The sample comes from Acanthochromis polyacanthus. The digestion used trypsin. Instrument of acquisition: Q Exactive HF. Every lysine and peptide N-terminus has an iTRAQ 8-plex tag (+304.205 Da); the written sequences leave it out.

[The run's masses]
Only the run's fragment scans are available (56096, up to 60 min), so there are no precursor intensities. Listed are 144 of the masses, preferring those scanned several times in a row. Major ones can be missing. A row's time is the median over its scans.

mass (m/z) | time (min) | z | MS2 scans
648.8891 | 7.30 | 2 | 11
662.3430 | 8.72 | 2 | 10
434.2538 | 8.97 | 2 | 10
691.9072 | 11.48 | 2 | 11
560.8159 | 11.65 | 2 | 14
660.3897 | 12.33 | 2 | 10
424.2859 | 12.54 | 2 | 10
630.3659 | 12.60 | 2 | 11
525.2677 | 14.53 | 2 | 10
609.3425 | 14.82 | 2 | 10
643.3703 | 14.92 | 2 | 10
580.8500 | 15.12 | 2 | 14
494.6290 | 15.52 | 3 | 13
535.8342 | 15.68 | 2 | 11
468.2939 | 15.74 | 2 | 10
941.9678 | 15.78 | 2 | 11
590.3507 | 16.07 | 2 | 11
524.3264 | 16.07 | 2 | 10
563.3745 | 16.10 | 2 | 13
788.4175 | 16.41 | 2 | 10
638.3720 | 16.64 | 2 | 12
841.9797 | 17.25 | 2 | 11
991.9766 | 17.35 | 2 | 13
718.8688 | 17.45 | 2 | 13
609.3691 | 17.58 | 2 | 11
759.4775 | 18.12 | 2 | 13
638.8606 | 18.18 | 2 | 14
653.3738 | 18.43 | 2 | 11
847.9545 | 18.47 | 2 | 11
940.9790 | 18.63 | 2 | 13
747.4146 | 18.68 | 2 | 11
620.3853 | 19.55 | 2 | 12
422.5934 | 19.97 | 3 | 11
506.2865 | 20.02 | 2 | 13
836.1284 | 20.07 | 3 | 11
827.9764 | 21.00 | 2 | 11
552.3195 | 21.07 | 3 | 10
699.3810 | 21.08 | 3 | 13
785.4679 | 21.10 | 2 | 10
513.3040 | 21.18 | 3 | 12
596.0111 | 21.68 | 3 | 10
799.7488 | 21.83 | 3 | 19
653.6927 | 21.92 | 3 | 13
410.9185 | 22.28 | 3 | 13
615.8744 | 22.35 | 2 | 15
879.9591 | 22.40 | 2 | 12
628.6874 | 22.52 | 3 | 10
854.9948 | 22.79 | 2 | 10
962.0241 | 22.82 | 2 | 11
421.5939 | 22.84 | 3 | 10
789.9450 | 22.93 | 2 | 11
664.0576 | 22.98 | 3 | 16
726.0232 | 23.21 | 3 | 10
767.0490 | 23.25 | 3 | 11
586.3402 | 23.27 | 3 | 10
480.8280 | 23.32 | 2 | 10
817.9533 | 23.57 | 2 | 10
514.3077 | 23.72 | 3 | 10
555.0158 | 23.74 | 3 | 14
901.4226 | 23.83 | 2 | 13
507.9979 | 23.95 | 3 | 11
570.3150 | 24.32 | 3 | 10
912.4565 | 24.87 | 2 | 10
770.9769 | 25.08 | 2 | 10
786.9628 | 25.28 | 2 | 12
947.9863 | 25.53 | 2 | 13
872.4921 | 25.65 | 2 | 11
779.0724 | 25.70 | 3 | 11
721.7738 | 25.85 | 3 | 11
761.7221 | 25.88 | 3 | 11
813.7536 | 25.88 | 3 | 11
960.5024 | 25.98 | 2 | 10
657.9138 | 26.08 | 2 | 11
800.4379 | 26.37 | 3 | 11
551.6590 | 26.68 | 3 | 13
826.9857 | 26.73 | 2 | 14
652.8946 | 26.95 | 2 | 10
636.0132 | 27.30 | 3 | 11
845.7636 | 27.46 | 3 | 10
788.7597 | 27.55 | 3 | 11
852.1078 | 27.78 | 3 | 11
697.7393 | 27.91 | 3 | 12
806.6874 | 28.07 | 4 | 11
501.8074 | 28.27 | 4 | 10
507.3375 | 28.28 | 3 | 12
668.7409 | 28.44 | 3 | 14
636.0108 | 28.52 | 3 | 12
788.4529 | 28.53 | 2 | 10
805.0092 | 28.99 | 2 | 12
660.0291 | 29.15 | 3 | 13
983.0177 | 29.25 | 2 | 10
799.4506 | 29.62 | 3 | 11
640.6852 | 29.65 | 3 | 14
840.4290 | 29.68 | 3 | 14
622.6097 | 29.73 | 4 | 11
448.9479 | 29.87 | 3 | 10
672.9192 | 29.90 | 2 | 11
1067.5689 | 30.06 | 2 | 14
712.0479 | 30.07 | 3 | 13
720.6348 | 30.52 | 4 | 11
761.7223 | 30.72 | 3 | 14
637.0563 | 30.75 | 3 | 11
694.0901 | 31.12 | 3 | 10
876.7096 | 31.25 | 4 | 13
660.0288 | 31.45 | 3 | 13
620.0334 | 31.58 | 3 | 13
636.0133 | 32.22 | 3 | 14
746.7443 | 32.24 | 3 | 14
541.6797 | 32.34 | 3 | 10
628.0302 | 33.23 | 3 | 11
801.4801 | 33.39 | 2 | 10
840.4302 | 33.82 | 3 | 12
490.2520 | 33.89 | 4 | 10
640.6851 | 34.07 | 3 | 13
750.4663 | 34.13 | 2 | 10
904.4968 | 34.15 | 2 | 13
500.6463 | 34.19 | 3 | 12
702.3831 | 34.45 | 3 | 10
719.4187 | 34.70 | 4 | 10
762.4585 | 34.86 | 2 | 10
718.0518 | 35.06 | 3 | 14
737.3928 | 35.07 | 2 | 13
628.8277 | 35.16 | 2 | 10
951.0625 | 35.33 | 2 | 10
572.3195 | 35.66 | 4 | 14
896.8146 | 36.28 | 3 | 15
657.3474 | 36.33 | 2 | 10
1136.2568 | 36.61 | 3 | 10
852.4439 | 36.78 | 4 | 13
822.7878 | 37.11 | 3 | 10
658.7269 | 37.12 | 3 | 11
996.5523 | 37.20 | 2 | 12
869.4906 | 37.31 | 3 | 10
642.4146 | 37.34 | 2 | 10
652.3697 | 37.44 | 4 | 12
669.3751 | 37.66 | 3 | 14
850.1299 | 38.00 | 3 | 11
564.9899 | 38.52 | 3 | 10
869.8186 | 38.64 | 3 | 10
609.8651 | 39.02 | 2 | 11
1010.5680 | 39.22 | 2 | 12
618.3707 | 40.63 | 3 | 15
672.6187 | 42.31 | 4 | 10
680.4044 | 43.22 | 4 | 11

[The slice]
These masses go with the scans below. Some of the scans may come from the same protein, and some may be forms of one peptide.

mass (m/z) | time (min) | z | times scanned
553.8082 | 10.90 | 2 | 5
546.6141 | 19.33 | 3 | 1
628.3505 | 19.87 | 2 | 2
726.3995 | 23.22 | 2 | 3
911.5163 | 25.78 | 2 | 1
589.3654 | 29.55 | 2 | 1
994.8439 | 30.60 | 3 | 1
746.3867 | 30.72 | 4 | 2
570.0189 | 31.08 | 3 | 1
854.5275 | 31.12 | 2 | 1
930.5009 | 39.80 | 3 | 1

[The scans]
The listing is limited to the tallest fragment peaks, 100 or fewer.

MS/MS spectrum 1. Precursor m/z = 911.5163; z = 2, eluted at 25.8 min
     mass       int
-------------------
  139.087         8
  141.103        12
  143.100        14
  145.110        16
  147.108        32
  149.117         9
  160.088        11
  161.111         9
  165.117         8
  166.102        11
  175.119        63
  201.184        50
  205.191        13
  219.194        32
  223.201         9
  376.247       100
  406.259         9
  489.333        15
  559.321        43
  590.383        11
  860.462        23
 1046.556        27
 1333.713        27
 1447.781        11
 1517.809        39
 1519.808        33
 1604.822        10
Fragment annotation: 175.119 is y1 +R | 559.321 is y5 | 860.462 is y8 +ATE | 1046.556 is y10 +SV | 1333.713 is y13 +TSV | 376.247 is b1 +A | 489.333 is b2 +L | 590.383 is b3 +T
Leading candidate: ALTSVSVATEPISSR, 0.90
From: Cortactin-binding protein 2 (A0A3Q1ETH7)

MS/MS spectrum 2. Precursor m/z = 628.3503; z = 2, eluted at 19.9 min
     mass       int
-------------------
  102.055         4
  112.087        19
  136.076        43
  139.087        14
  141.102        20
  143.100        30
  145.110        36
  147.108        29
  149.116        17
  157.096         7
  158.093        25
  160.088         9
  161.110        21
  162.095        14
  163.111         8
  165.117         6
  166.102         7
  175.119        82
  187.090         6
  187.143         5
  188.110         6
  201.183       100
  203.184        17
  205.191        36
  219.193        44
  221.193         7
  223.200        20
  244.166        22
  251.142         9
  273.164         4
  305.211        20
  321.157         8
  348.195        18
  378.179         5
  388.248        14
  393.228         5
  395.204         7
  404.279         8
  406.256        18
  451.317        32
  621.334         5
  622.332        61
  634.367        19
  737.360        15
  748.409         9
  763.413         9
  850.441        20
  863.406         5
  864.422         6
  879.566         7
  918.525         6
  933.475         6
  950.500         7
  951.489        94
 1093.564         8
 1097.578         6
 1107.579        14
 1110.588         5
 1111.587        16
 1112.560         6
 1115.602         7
Fragment annotation: 175.119 is y1 +R | 395.204 is y3 +GY | 622.332 is y5 +NL | 737.360 is y6 +D | 850.441 is y7 +L | 406.256 is b1 +T | 634.367 is b3 +LD | 748.409 is b4 +N | 918.525 is b6 +LG | 158.093 is y1-NH3 | 321.157 is y2-NH3 | 378.179 is y3-NH3 | 112.087 is immonium R-NH3 | 136.076 is immonium Y | 305.211 is whole tag
Leading candidate: TLDNLGYR, 0.99
From: Adducin 2 (beta) (A0A3Q1EBH0)

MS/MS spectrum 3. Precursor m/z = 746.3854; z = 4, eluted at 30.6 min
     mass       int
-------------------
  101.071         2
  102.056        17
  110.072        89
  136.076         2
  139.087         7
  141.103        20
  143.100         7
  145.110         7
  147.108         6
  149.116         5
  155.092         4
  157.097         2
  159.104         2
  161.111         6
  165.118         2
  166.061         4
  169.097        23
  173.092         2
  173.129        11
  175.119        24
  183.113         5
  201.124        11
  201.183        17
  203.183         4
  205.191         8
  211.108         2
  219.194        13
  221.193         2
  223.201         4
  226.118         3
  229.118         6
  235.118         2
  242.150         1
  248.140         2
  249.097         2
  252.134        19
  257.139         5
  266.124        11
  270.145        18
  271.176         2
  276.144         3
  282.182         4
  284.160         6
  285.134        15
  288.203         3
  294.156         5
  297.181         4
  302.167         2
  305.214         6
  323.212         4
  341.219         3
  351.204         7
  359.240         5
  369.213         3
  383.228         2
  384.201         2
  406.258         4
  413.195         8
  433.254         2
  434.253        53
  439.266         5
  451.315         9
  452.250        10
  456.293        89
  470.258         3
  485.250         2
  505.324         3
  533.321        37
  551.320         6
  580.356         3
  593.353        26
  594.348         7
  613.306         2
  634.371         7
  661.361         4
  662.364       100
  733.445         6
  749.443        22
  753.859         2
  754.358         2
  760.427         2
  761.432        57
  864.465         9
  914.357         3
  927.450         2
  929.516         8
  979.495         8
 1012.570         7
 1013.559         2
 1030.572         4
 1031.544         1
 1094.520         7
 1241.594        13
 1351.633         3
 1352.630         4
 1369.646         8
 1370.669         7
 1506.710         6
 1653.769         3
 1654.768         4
Fragment annotation: 175.119 is y1 +R | 288.203 is y2 +L | 359.240 is y3 +A | 456.293 is y4 +P | 593.353 is y5 +H | 297.181 is y5²⁺ | 749.443 is y7 +GV | 864.465 is y8 +D | 979.495 is y9 +D | 1094.520 is y10 +D | 1241.594 is y11 +F | 1369.646 is y12 +Q | 1506.710 is y13 +H | 753.859 is y13²⁺ | 1653.769 is y14 +F | 927.450 is y16²⁺ +TV | 613.306 is y22⁴⁺ | 434.253 is b1 +E | 533.321 is b2 +V | 662.364 is b3 +E | 761.432 is b4 +V | 929.516 is b6 +PA | 1030.572 is b7 +T | 271.176 is y2-NH3 | 439.266 is y4-NH3 | 1351.633 is y12-H2O | 1352.630 is y12-NH3 | 1012.570 is b7-H2O | 406.258 is a1 | 505.324 is a2 | 634.371 is a3 | 141.103 is internal PA-CO | 157.097 is internal GV | 169.097 is internal PA | 173.092 is internal AT | 173.129 is internal TV-CO | 183.113 is internal TV-H2O | 201.124 is internal TV | 211.108 is internal VE-H2O | 229.118 is internal VE | 235.118 is internal HP | 252.134 is internal PAT-H2O | 257.139 is internal FH-CO | 266.124 is internal HQ | 270.145 is internal PAT | 282.182 is internal PAL | 285.134 is internal FH | 294.156 is internal GVH | 369.213 is internal VPAT | 384.201 is internal VFH | 413.195 is internal FHQ | 470.258 is internal PATVT | 485.250 is internal TVFH | 101.071 is immonium Q | 102.056 is immonium E | 110.072 is immonium H | 305.214 is whole tag | 754.358 is y13²⁺ isotope | 1654.768 is y14 isotope
Leading candidate: EVEVPATVTVFHQFDDDGVHPALR, 0.99
From: Adducin 2 (beta) (A0A3Q1EBH0)

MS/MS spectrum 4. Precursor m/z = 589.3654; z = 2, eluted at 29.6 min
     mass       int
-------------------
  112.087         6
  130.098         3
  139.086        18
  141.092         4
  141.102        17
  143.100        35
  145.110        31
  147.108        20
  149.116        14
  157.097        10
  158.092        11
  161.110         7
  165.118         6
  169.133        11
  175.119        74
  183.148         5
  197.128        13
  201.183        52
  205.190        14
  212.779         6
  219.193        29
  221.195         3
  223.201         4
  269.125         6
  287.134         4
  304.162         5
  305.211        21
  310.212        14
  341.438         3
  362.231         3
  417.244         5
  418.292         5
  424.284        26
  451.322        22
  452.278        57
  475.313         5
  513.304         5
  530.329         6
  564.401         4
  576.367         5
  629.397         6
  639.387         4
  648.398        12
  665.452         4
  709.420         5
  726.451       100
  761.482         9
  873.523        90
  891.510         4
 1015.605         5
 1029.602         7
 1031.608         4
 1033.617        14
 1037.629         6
Fragment annotation: 175.119 is y1 +R | 304.162 is y2 +E | 417.244 is y3 +L | 530.329 is y4 +L | 629.397 is y5 +V | 726.451 is y6 +P | 452.278 is b1 +F | 648.398 is b3 +PV | 761.482 is b4 +L | 158.092 is y1-NH3 | 287.134 is y2-NH3 | 513.304 is y4-NH3 | 709.420 is y6-NH3 | 424.284 is a1 | 310.212 is internal PVL | 112.087 is immonium R-NH3 | 305.211 is whole tag
Leading candidate: FPVLLER, 0.99
From: Adducin 2 (beta) (A0A3Q1EBH0)

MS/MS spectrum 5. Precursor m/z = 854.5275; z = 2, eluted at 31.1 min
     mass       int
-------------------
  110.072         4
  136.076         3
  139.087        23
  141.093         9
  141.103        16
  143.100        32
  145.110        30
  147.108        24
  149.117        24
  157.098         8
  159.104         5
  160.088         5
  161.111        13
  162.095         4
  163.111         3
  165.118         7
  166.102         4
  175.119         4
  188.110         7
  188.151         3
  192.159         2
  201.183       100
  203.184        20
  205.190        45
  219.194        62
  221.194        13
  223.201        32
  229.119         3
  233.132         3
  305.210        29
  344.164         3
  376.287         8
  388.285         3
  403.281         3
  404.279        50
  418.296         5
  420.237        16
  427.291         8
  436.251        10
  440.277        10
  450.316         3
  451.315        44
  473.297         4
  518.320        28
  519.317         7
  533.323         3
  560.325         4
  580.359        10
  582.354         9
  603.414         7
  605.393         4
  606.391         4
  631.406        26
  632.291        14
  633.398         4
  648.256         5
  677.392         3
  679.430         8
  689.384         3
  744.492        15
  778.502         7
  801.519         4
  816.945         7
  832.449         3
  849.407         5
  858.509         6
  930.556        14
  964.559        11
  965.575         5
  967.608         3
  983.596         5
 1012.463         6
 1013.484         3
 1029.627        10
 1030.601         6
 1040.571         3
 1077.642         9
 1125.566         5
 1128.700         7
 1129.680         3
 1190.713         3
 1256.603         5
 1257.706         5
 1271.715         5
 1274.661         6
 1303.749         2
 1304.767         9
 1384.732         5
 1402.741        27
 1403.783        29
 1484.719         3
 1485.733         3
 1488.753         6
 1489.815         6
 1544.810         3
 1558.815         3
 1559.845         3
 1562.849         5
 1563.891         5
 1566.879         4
Fragment annotation: 451.315 is y1 +K | 580.359 is y2 +E | 679.430 is y3 +V | 778.502 is y4 +V | 964.559 is y6 +GE | 1077.642 is y7 +L | 1190.713 is y8 +I | 1304.767 is y9 +N | 404.279 is b1 +V | 518.320 is b2 +N | 631.406 is b3 +I | 744.492 is b4 +L | 801.519 is b5 +G | 930.556 is b6 +E | 1029.627 is b7 +V | 1128.700 is b8 +V | 376.287 is a1 | 603.414 is a3 | 305.210 is whole tag
Leading candidate: VNILGEVVEK, 0.99
From: Adducin 2 (beta) (A0A3Q1EBH0)

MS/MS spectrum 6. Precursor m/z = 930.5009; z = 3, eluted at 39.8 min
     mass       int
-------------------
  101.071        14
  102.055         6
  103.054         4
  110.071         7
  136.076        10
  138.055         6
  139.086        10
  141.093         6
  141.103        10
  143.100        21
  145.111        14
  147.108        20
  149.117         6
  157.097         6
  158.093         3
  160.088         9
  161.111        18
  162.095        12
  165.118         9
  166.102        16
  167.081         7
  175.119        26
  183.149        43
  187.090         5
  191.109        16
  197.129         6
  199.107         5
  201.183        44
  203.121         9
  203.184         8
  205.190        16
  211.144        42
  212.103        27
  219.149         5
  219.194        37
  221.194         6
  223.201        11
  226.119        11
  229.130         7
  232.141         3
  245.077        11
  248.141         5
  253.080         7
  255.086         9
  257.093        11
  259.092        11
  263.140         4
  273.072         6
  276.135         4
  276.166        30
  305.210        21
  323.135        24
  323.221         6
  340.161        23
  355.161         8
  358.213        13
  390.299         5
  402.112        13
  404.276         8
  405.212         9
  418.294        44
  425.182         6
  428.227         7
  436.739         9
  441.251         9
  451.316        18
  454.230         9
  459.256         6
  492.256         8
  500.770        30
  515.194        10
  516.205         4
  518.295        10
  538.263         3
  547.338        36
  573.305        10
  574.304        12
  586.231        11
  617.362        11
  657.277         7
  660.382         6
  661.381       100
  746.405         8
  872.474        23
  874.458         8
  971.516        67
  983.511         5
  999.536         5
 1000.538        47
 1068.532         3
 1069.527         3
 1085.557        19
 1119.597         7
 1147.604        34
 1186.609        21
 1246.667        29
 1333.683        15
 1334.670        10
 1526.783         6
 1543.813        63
Fragment annotation: 175.119 is y1 +R | 276.166 is y2 +T | 405.212 is y3 +E | 518.295 is y4 +I | 617.362 is y5 +V | 746.405 is y6 +E | 874.458 is y7 +Q | 971.516 is y8 +P | 1085.557 is y9 +N | 1186.609 is y10 +T | 1333.683 is y11 +F | 1543.813 is y13 +PL | 418.294 is b1 +I | 547.338 is b2 +E | 661.381 is b3 +N | 872.474 is b5 +PN | 1000.538 is b6 +Q | 1147.604 is b7 +F | 1246.667 is b8 +V | 158.093 is y1-NH3 | 1068.532 is y9-NH3 | 1526.783 is y13-NH3 | 983.511 is b6-NH3 | 390.299 is a1 | 183.149 is internal PL-CO | 197.129 is internal VP | 211.144 is internal PL | 212.103 is internal NP | 226.119 is internal PQ | 248.141 is internal QF-CO | 276.135 is internal QF | 340.161 is internal PNQ | 355.161 is internal PQE | 358.213 is internal PLF | 454.230 is internal PQEV | 573.305 is internal PLFTN | 101.071 is immonium Q | 102.055 is immonium E | 1069.527 is y9-NH3 isotope
Leading candidate: IENPNQFVPLFTNPQEVIETR, 0.99
From: Adducin 2 (beta) (A0A3Q1EBH0)

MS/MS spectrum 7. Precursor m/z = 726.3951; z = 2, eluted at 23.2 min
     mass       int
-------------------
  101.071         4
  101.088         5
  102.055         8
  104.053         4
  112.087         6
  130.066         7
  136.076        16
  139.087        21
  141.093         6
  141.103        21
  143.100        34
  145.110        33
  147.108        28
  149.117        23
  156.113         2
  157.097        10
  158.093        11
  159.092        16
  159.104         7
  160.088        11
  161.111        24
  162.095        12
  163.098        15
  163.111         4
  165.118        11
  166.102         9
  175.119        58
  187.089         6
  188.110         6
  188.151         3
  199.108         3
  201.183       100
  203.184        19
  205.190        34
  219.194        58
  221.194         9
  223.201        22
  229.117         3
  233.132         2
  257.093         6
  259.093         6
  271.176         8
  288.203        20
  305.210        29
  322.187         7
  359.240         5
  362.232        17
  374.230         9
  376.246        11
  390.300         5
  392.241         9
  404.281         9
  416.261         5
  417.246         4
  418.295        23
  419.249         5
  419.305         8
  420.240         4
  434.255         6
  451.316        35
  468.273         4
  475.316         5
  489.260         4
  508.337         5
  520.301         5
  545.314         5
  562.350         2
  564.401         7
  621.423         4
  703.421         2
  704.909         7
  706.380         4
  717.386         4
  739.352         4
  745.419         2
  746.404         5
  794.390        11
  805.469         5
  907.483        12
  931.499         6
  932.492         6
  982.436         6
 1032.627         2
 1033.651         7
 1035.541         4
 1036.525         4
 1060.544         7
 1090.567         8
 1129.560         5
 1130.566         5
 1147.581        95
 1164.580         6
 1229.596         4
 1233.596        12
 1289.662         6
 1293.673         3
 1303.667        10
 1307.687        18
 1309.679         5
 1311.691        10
Fragment annotation: 175.119 is y1 +R | 288.203 is y2 +L | 359.240 is y3 +A | 545.314 is y4 +W | 1090.567 is y10 | 362.232 is b1 +G | 419.249 is b2 +G | 794.390 is b6 | 907.483 is b7 +L | 1164.580 is b9 +WA | 158.093 is y1-NH3 | 271.176 is y2-NH3 | 1147.581 is b9-NH3 | 717.386 is p-H2O²⁺ | 112.087 is immonium R-NH3 | 159.092 is immonium W | 305.210 is whole tag
Leading candidate: GGSSSNLWALR, 0.99
From: Adducin 2 (beta) (A0A3Q1EBH0)

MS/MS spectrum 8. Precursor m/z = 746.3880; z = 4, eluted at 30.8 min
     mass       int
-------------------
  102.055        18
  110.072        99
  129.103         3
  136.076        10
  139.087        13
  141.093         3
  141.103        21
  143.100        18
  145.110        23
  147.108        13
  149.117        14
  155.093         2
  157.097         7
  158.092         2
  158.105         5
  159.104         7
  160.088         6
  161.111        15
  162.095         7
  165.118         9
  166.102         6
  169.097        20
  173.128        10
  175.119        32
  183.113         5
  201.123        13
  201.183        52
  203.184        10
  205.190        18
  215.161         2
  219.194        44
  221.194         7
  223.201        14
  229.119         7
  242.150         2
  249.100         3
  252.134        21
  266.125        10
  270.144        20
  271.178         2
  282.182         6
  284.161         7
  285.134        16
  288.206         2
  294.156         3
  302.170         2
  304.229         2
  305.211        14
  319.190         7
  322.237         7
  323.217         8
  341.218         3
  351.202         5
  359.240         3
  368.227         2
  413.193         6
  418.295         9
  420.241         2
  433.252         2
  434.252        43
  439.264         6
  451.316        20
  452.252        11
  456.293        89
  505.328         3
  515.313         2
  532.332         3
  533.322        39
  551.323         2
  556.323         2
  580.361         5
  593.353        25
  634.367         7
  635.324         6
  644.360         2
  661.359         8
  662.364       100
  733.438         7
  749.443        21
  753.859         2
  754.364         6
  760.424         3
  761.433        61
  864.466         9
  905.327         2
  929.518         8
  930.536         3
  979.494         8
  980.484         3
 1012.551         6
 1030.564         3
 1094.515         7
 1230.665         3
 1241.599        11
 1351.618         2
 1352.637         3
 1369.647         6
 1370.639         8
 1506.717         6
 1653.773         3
The same precursor as scan 3 and at about the same time. Recurring here: scan 3's y8, y9, y10, y11, y12, y13, y13²⁺ and y14.
Fragment annotation: 175.119 is y1 +R | 288.206 is y2 +L | 359.240 is y3 +A | 456.293 is y4 +P | 593.353 is y5 +H | 749.443 is y7 +GV | 864.466 is y8 +D | 979.494 is y9 +D | 1094.515 is y10 +D | 1241.599 is y11 +F | 1369.647 is y12 +Q | 1506.717 is y13 +H | 753.859 is y13²⁺ | 1653.773 is y14 +F | 434.252 is b1 +E | 533.322 is b2 +V | 662.364 is b3 +E | 761.433 is b4 +V | 929.518 is b6 +PA | 1030.564 is b7 +T | 1230.665 is b9 +VT | 158.092 is y1-NH3 | 271.178 is y2-NH3 | 439.264 is y4-NH3 | 1351.618 is y12-H2O | 1352.637 is y12-NH3 | 515.313 is b2-H2O | 644.360 is b3-H2O | 1012.551 is b7-H2O | 505.328 is a2 | 634.367 is a3 | 733.438 is a4 | 129.103 is internal GV-CO | 141.103 is internal PA-CO | 157.097 is internal GV | 169.097 is internal PA | 173.128 is internal TV-CO | 183.113 is internal TV-H2O | 201.123 is internal TV | 229.119 is internal VE | 252.134 is internal PAT-H2O | 266.125 is internal HQ | 270.144 is internal PAT | 282.182 is internal PAL | 284.161 is internal TVT-H2O | 285.134 is internal FH | 294.156 is internal GVH | 302.170 is internal TVT | 413.193 is internal FHQ | 102.055 is immonium E | 110.072 is immonium H | 305.211 is whole tag | 1370.639 is y12 isotope
Leading candidate: EVEVPATVTVFHQFDDDGVHPALR, 0.99
From: Adducin 2 (beta) (A0A3Q1EBH0)

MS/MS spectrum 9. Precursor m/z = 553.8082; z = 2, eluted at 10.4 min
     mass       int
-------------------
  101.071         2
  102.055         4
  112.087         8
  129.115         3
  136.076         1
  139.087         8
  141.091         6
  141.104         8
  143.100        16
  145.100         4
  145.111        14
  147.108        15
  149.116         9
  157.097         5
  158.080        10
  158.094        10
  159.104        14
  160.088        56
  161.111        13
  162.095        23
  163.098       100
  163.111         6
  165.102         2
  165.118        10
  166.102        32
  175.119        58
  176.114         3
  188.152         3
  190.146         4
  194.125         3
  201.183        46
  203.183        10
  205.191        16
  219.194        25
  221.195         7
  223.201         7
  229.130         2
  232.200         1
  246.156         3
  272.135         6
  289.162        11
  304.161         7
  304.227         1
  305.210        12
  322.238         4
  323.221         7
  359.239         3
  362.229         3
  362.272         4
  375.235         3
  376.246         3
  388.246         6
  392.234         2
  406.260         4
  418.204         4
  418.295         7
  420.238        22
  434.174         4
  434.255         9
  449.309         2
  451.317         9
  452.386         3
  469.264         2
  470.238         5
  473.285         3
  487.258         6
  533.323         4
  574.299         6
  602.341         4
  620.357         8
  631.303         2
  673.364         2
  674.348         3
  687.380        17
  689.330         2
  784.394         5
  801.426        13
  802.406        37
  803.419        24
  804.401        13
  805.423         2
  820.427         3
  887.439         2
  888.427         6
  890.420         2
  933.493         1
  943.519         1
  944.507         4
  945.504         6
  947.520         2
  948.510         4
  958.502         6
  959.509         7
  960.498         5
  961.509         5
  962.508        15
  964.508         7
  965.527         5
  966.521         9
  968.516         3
Fragment annotation: 175.119 is y1 +R | 289.162 is y2 +N | 487.258 is y4 +PT | 574.299 is y5 +S | 687.380 is y6 +L | 420.238 is b1 +D | 533.323 is b2 +L | 620.357 is b3 +S | 158.094 is y1-NH3 | 272.135 is y2-NH3 | 470.238 is y4-NH3 | 602.341 is b3-H2O | 112.087 is immonium R-NH3 | 129.115 is immonium R | 305.210 is whole tag
Leading candidate: DLSPTNR, 0.95
From: Cortactin-binding protein 2 (A0A3Q1ETH7)

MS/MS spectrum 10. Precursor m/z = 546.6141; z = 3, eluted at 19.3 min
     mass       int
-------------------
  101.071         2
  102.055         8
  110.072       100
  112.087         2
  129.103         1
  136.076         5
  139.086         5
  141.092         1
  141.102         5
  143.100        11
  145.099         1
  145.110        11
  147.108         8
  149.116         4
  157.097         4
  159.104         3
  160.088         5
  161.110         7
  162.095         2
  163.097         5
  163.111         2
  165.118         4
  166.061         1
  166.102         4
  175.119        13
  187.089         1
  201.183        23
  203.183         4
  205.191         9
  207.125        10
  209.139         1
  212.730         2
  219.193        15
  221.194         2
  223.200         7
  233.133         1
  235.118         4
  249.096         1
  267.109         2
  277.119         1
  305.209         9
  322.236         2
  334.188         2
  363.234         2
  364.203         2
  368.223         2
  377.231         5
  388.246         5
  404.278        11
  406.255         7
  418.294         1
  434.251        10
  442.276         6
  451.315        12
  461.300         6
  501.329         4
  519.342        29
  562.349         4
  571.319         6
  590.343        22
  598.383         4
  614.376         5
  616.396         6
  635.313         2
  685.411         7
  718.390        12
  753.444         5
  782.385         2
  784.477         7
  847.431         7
Fragment annotation: 175.119 is y1 +R | 635.313 is y5 | 782.385 is y6 +F | 404.278 is b1 +V | 461.300 is b2 +G | 590.343 is b3 +E | 364.203 is b4²⁺ +H | 442.276 is y4-CH4SO | 571.319 is y5-CH4SO | 847.431 is y7-CH4SO | 562.349 is a3 | 102.055 is immonium E | 110.072 is immonium H | 112.087 is immonium R-NH3 | 305.209 is whole tag
Leading candidate: VGEHEFEALM[Oxidation]R, 0.65
From: Adducin 2 (beta) (A0A3Q1EBH0), if the peptide is right

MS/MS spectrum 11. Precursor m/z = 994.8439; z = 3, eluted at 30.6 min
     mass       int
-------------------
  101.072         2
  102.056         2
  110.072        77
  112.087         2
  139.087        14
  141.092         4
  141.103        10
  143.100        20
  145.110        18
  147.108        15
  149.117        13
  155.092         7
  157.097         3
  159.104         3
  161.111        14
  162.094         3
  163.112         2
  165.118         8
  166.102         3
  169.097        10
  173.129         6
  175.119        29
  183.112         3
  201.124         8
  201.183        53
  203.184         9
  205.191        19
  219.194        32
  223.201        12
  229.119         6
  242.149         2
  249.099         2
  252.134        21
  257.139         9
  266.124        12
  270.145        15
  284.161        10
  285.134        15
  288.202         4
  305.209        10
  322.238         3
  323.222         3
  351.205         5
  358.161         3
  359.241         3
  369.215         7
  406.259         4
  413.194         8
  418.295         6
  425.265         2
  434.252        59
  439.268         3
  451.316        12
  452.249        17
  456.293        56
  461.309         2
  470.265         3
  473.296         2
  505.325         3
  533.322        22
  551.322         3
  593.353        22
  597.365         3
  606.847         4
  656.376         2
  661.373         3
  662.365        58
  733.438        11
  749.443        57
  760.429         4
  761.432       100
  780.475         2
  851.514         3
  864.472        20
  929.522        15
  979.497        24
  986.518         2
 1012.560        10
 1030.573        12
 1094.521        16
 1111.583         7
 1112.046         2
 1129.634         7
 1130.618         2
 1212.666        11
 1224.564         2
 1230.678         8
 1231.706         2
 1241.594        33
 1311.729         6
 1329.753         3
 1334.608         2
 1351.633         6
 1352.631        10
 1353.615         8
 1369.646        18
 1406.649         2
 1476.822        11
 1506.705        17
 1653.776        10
Same neutral mass as scan 3, in a different charge state and at about the same time. Recurring here: that scan's y7, y8, y9, y10, y11, y12, y13 and y14.
Fragment annotation: 175.119 is y1 +R | 288.202 is y2 +L | 359.241 is y3 +A | 456.293 is y4 +P | 593.353 is y5 +H | 749.443 is y7 +GV | 864.472 is y8 +D | 979.497 is y9 +D | 1094.521 is y10 +D | 1241.594 is y11 +F | 1369.646 is y12 +Q | 1506.705 is y13 +H | 1653.776 is y14 +F | 434.252 is b1 +E | 533.322 is b2 +V | 662.365 is b3 +E | 761.432 is b4 +V | 929.522 is b6 +PA | 1030.573 is b7 +T | 1129.634 is b8 +V | 1230.678 is b9 +T | 1329.753 is b10 +V | 1476.822 is b11 +F | 439.268 is y4-NH3 | 1224.564 is y11-NH3 | 1351.633 is y12-H2O | 1352.631 is y12-NH3 | 1012.560 is b7-H2O | 1212.666 is b9-H2O | 1311.729 is b10-H2O | 406.259 is a1 | 505.325 is a2 | 733.438 is a4 | 141.103 is internal PA-CO | 157.097 is internal GV | 169.097 is internal PA | 173.129 is internal TV-CO | 183.112 is internal TV-H2O | 201.124 is internal TV | 229.119 is internal VE | 252.134 is internal PAT-H2O | 257.139 is internal FH-CO | 266.124 is internal HQ | 270.145 is internal PAT | 285.134 is internal FH | 369.215 is internal VPAT | 413.194 is internal FHQ | 101.072 is immonium Q | 102.056 is immonium E | 110.072 is immonium H | 112.087 is immonium R-NH3
Leading candidate: EVEVPATVTVFHQFDDDGVHPALR, 0.99
From: Adducin 2 (beta) (A0A3Q1EBH0)

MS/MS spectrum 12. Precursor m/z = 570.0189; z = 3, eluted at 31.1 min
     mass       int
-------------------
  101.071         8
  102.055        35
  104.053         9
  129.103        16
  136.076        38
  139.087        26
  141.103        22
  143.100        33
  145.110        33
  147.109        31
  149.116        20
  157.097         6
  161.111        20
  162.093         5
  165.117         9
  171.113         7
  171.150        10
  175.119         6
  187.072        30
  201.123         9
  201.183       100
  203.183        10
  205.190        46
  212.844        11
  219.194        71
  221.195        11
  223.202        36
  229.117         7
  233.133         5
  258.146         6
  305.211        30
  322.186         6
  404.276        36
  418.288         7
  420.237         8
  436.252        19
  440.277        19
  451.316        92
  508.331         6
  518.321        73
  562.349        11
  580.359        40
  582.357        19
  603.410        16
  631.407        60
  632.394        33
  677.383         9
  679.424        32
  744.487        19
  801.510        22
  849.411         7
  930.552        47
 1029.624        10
The same neutral mass as scan 5, at another charge and at about the same time. Shared peaks include that scan's b3, b4, b5, b6, b7, y1, y2 and y3.
Fragment annotation: 451.316 is y1 +K | 580.359 is y2 +E | 679.424 is y3 +V | 404.276 is b1 +V | 518.321 is b2 +N | 631.407 is b3 +I | 744.487 is b4 +L | 801.510 is b5 +G | 930.552 is b6 +E | 1029.624 is b7 +V | 562.349 is y2-H2O | 603.410 is a3 | 102.055 is immonium E | 305.211 is whole tag
Leading candidate: VNILGEVVEK, 0.99
From: Adducin 2 (beta) (A0A3Q1EBH0)

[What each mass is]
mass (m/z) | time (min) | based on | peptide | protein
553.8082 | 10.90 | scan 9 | DLSPTNR | Cortactin-binding protein 2 (A0A3Q1ETH7)
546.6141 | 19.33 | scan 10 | VGEHEFEALM[Oxidation]R (uncertain) | Adducin 2 (beta) (A0A3Q1EBH0), if the peptide is right
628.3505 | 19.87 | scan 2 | TLDNLGYR | Adducin 2 (beta) (A0A3Q1EBH0)
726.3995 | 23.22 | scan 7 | GGSSSNLWALR | Adducin 2 (beta) (A0A3Q1EBH0)
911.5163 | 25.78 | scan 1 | ALTSVSVATEPISSR | Cortactin-binding protein 2 (A0A3Q1ETH7)
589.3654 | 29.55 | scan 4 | FPVLLER | Adducin 2 (beta) (A0A3Q1EBH0)
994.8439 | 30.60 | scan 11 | EVEVPATVTVFHQFDDDGVHPALR | Adducin 2 (beta) (A0A3Q1EBH0)
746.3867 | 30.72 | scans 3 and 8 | EVEVPATVTVFHQFDDDGVHPALR | Adducin 2 (beta) (A0A3Q1EBH0)
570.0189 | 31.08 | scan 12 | VNILGEVVEK | Adducin 2 (beta) (A0A3Q1EBH0)
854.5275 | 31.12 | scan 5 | VNILGEVVEK | Adducin 2 (beta) (A0A3Q1EBH0)
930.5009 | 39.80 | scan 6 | IENPNQFVPLFTNPQEVIETR | Adducin 2 (beta) (A0A3Q1EBH0)

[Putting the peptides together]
- Scans 1 and 9: 2 peptides of Cortactin-binding protein 2 (A0A3Q1ETH7). These scans cover residues 301-315 and 415-421 of its 1335 residues.
- Scans 2, 3, 4, 5, 6, 7, 8, 11 and 12: 6 peptides of Adducin 2 (beta) (A0A3Q1EBH0). These scans cover residues 66-76, 177-186, 360-367, 374-380, 386-409 and 464-484 of its 670 residues. Scan 10 may belong here too.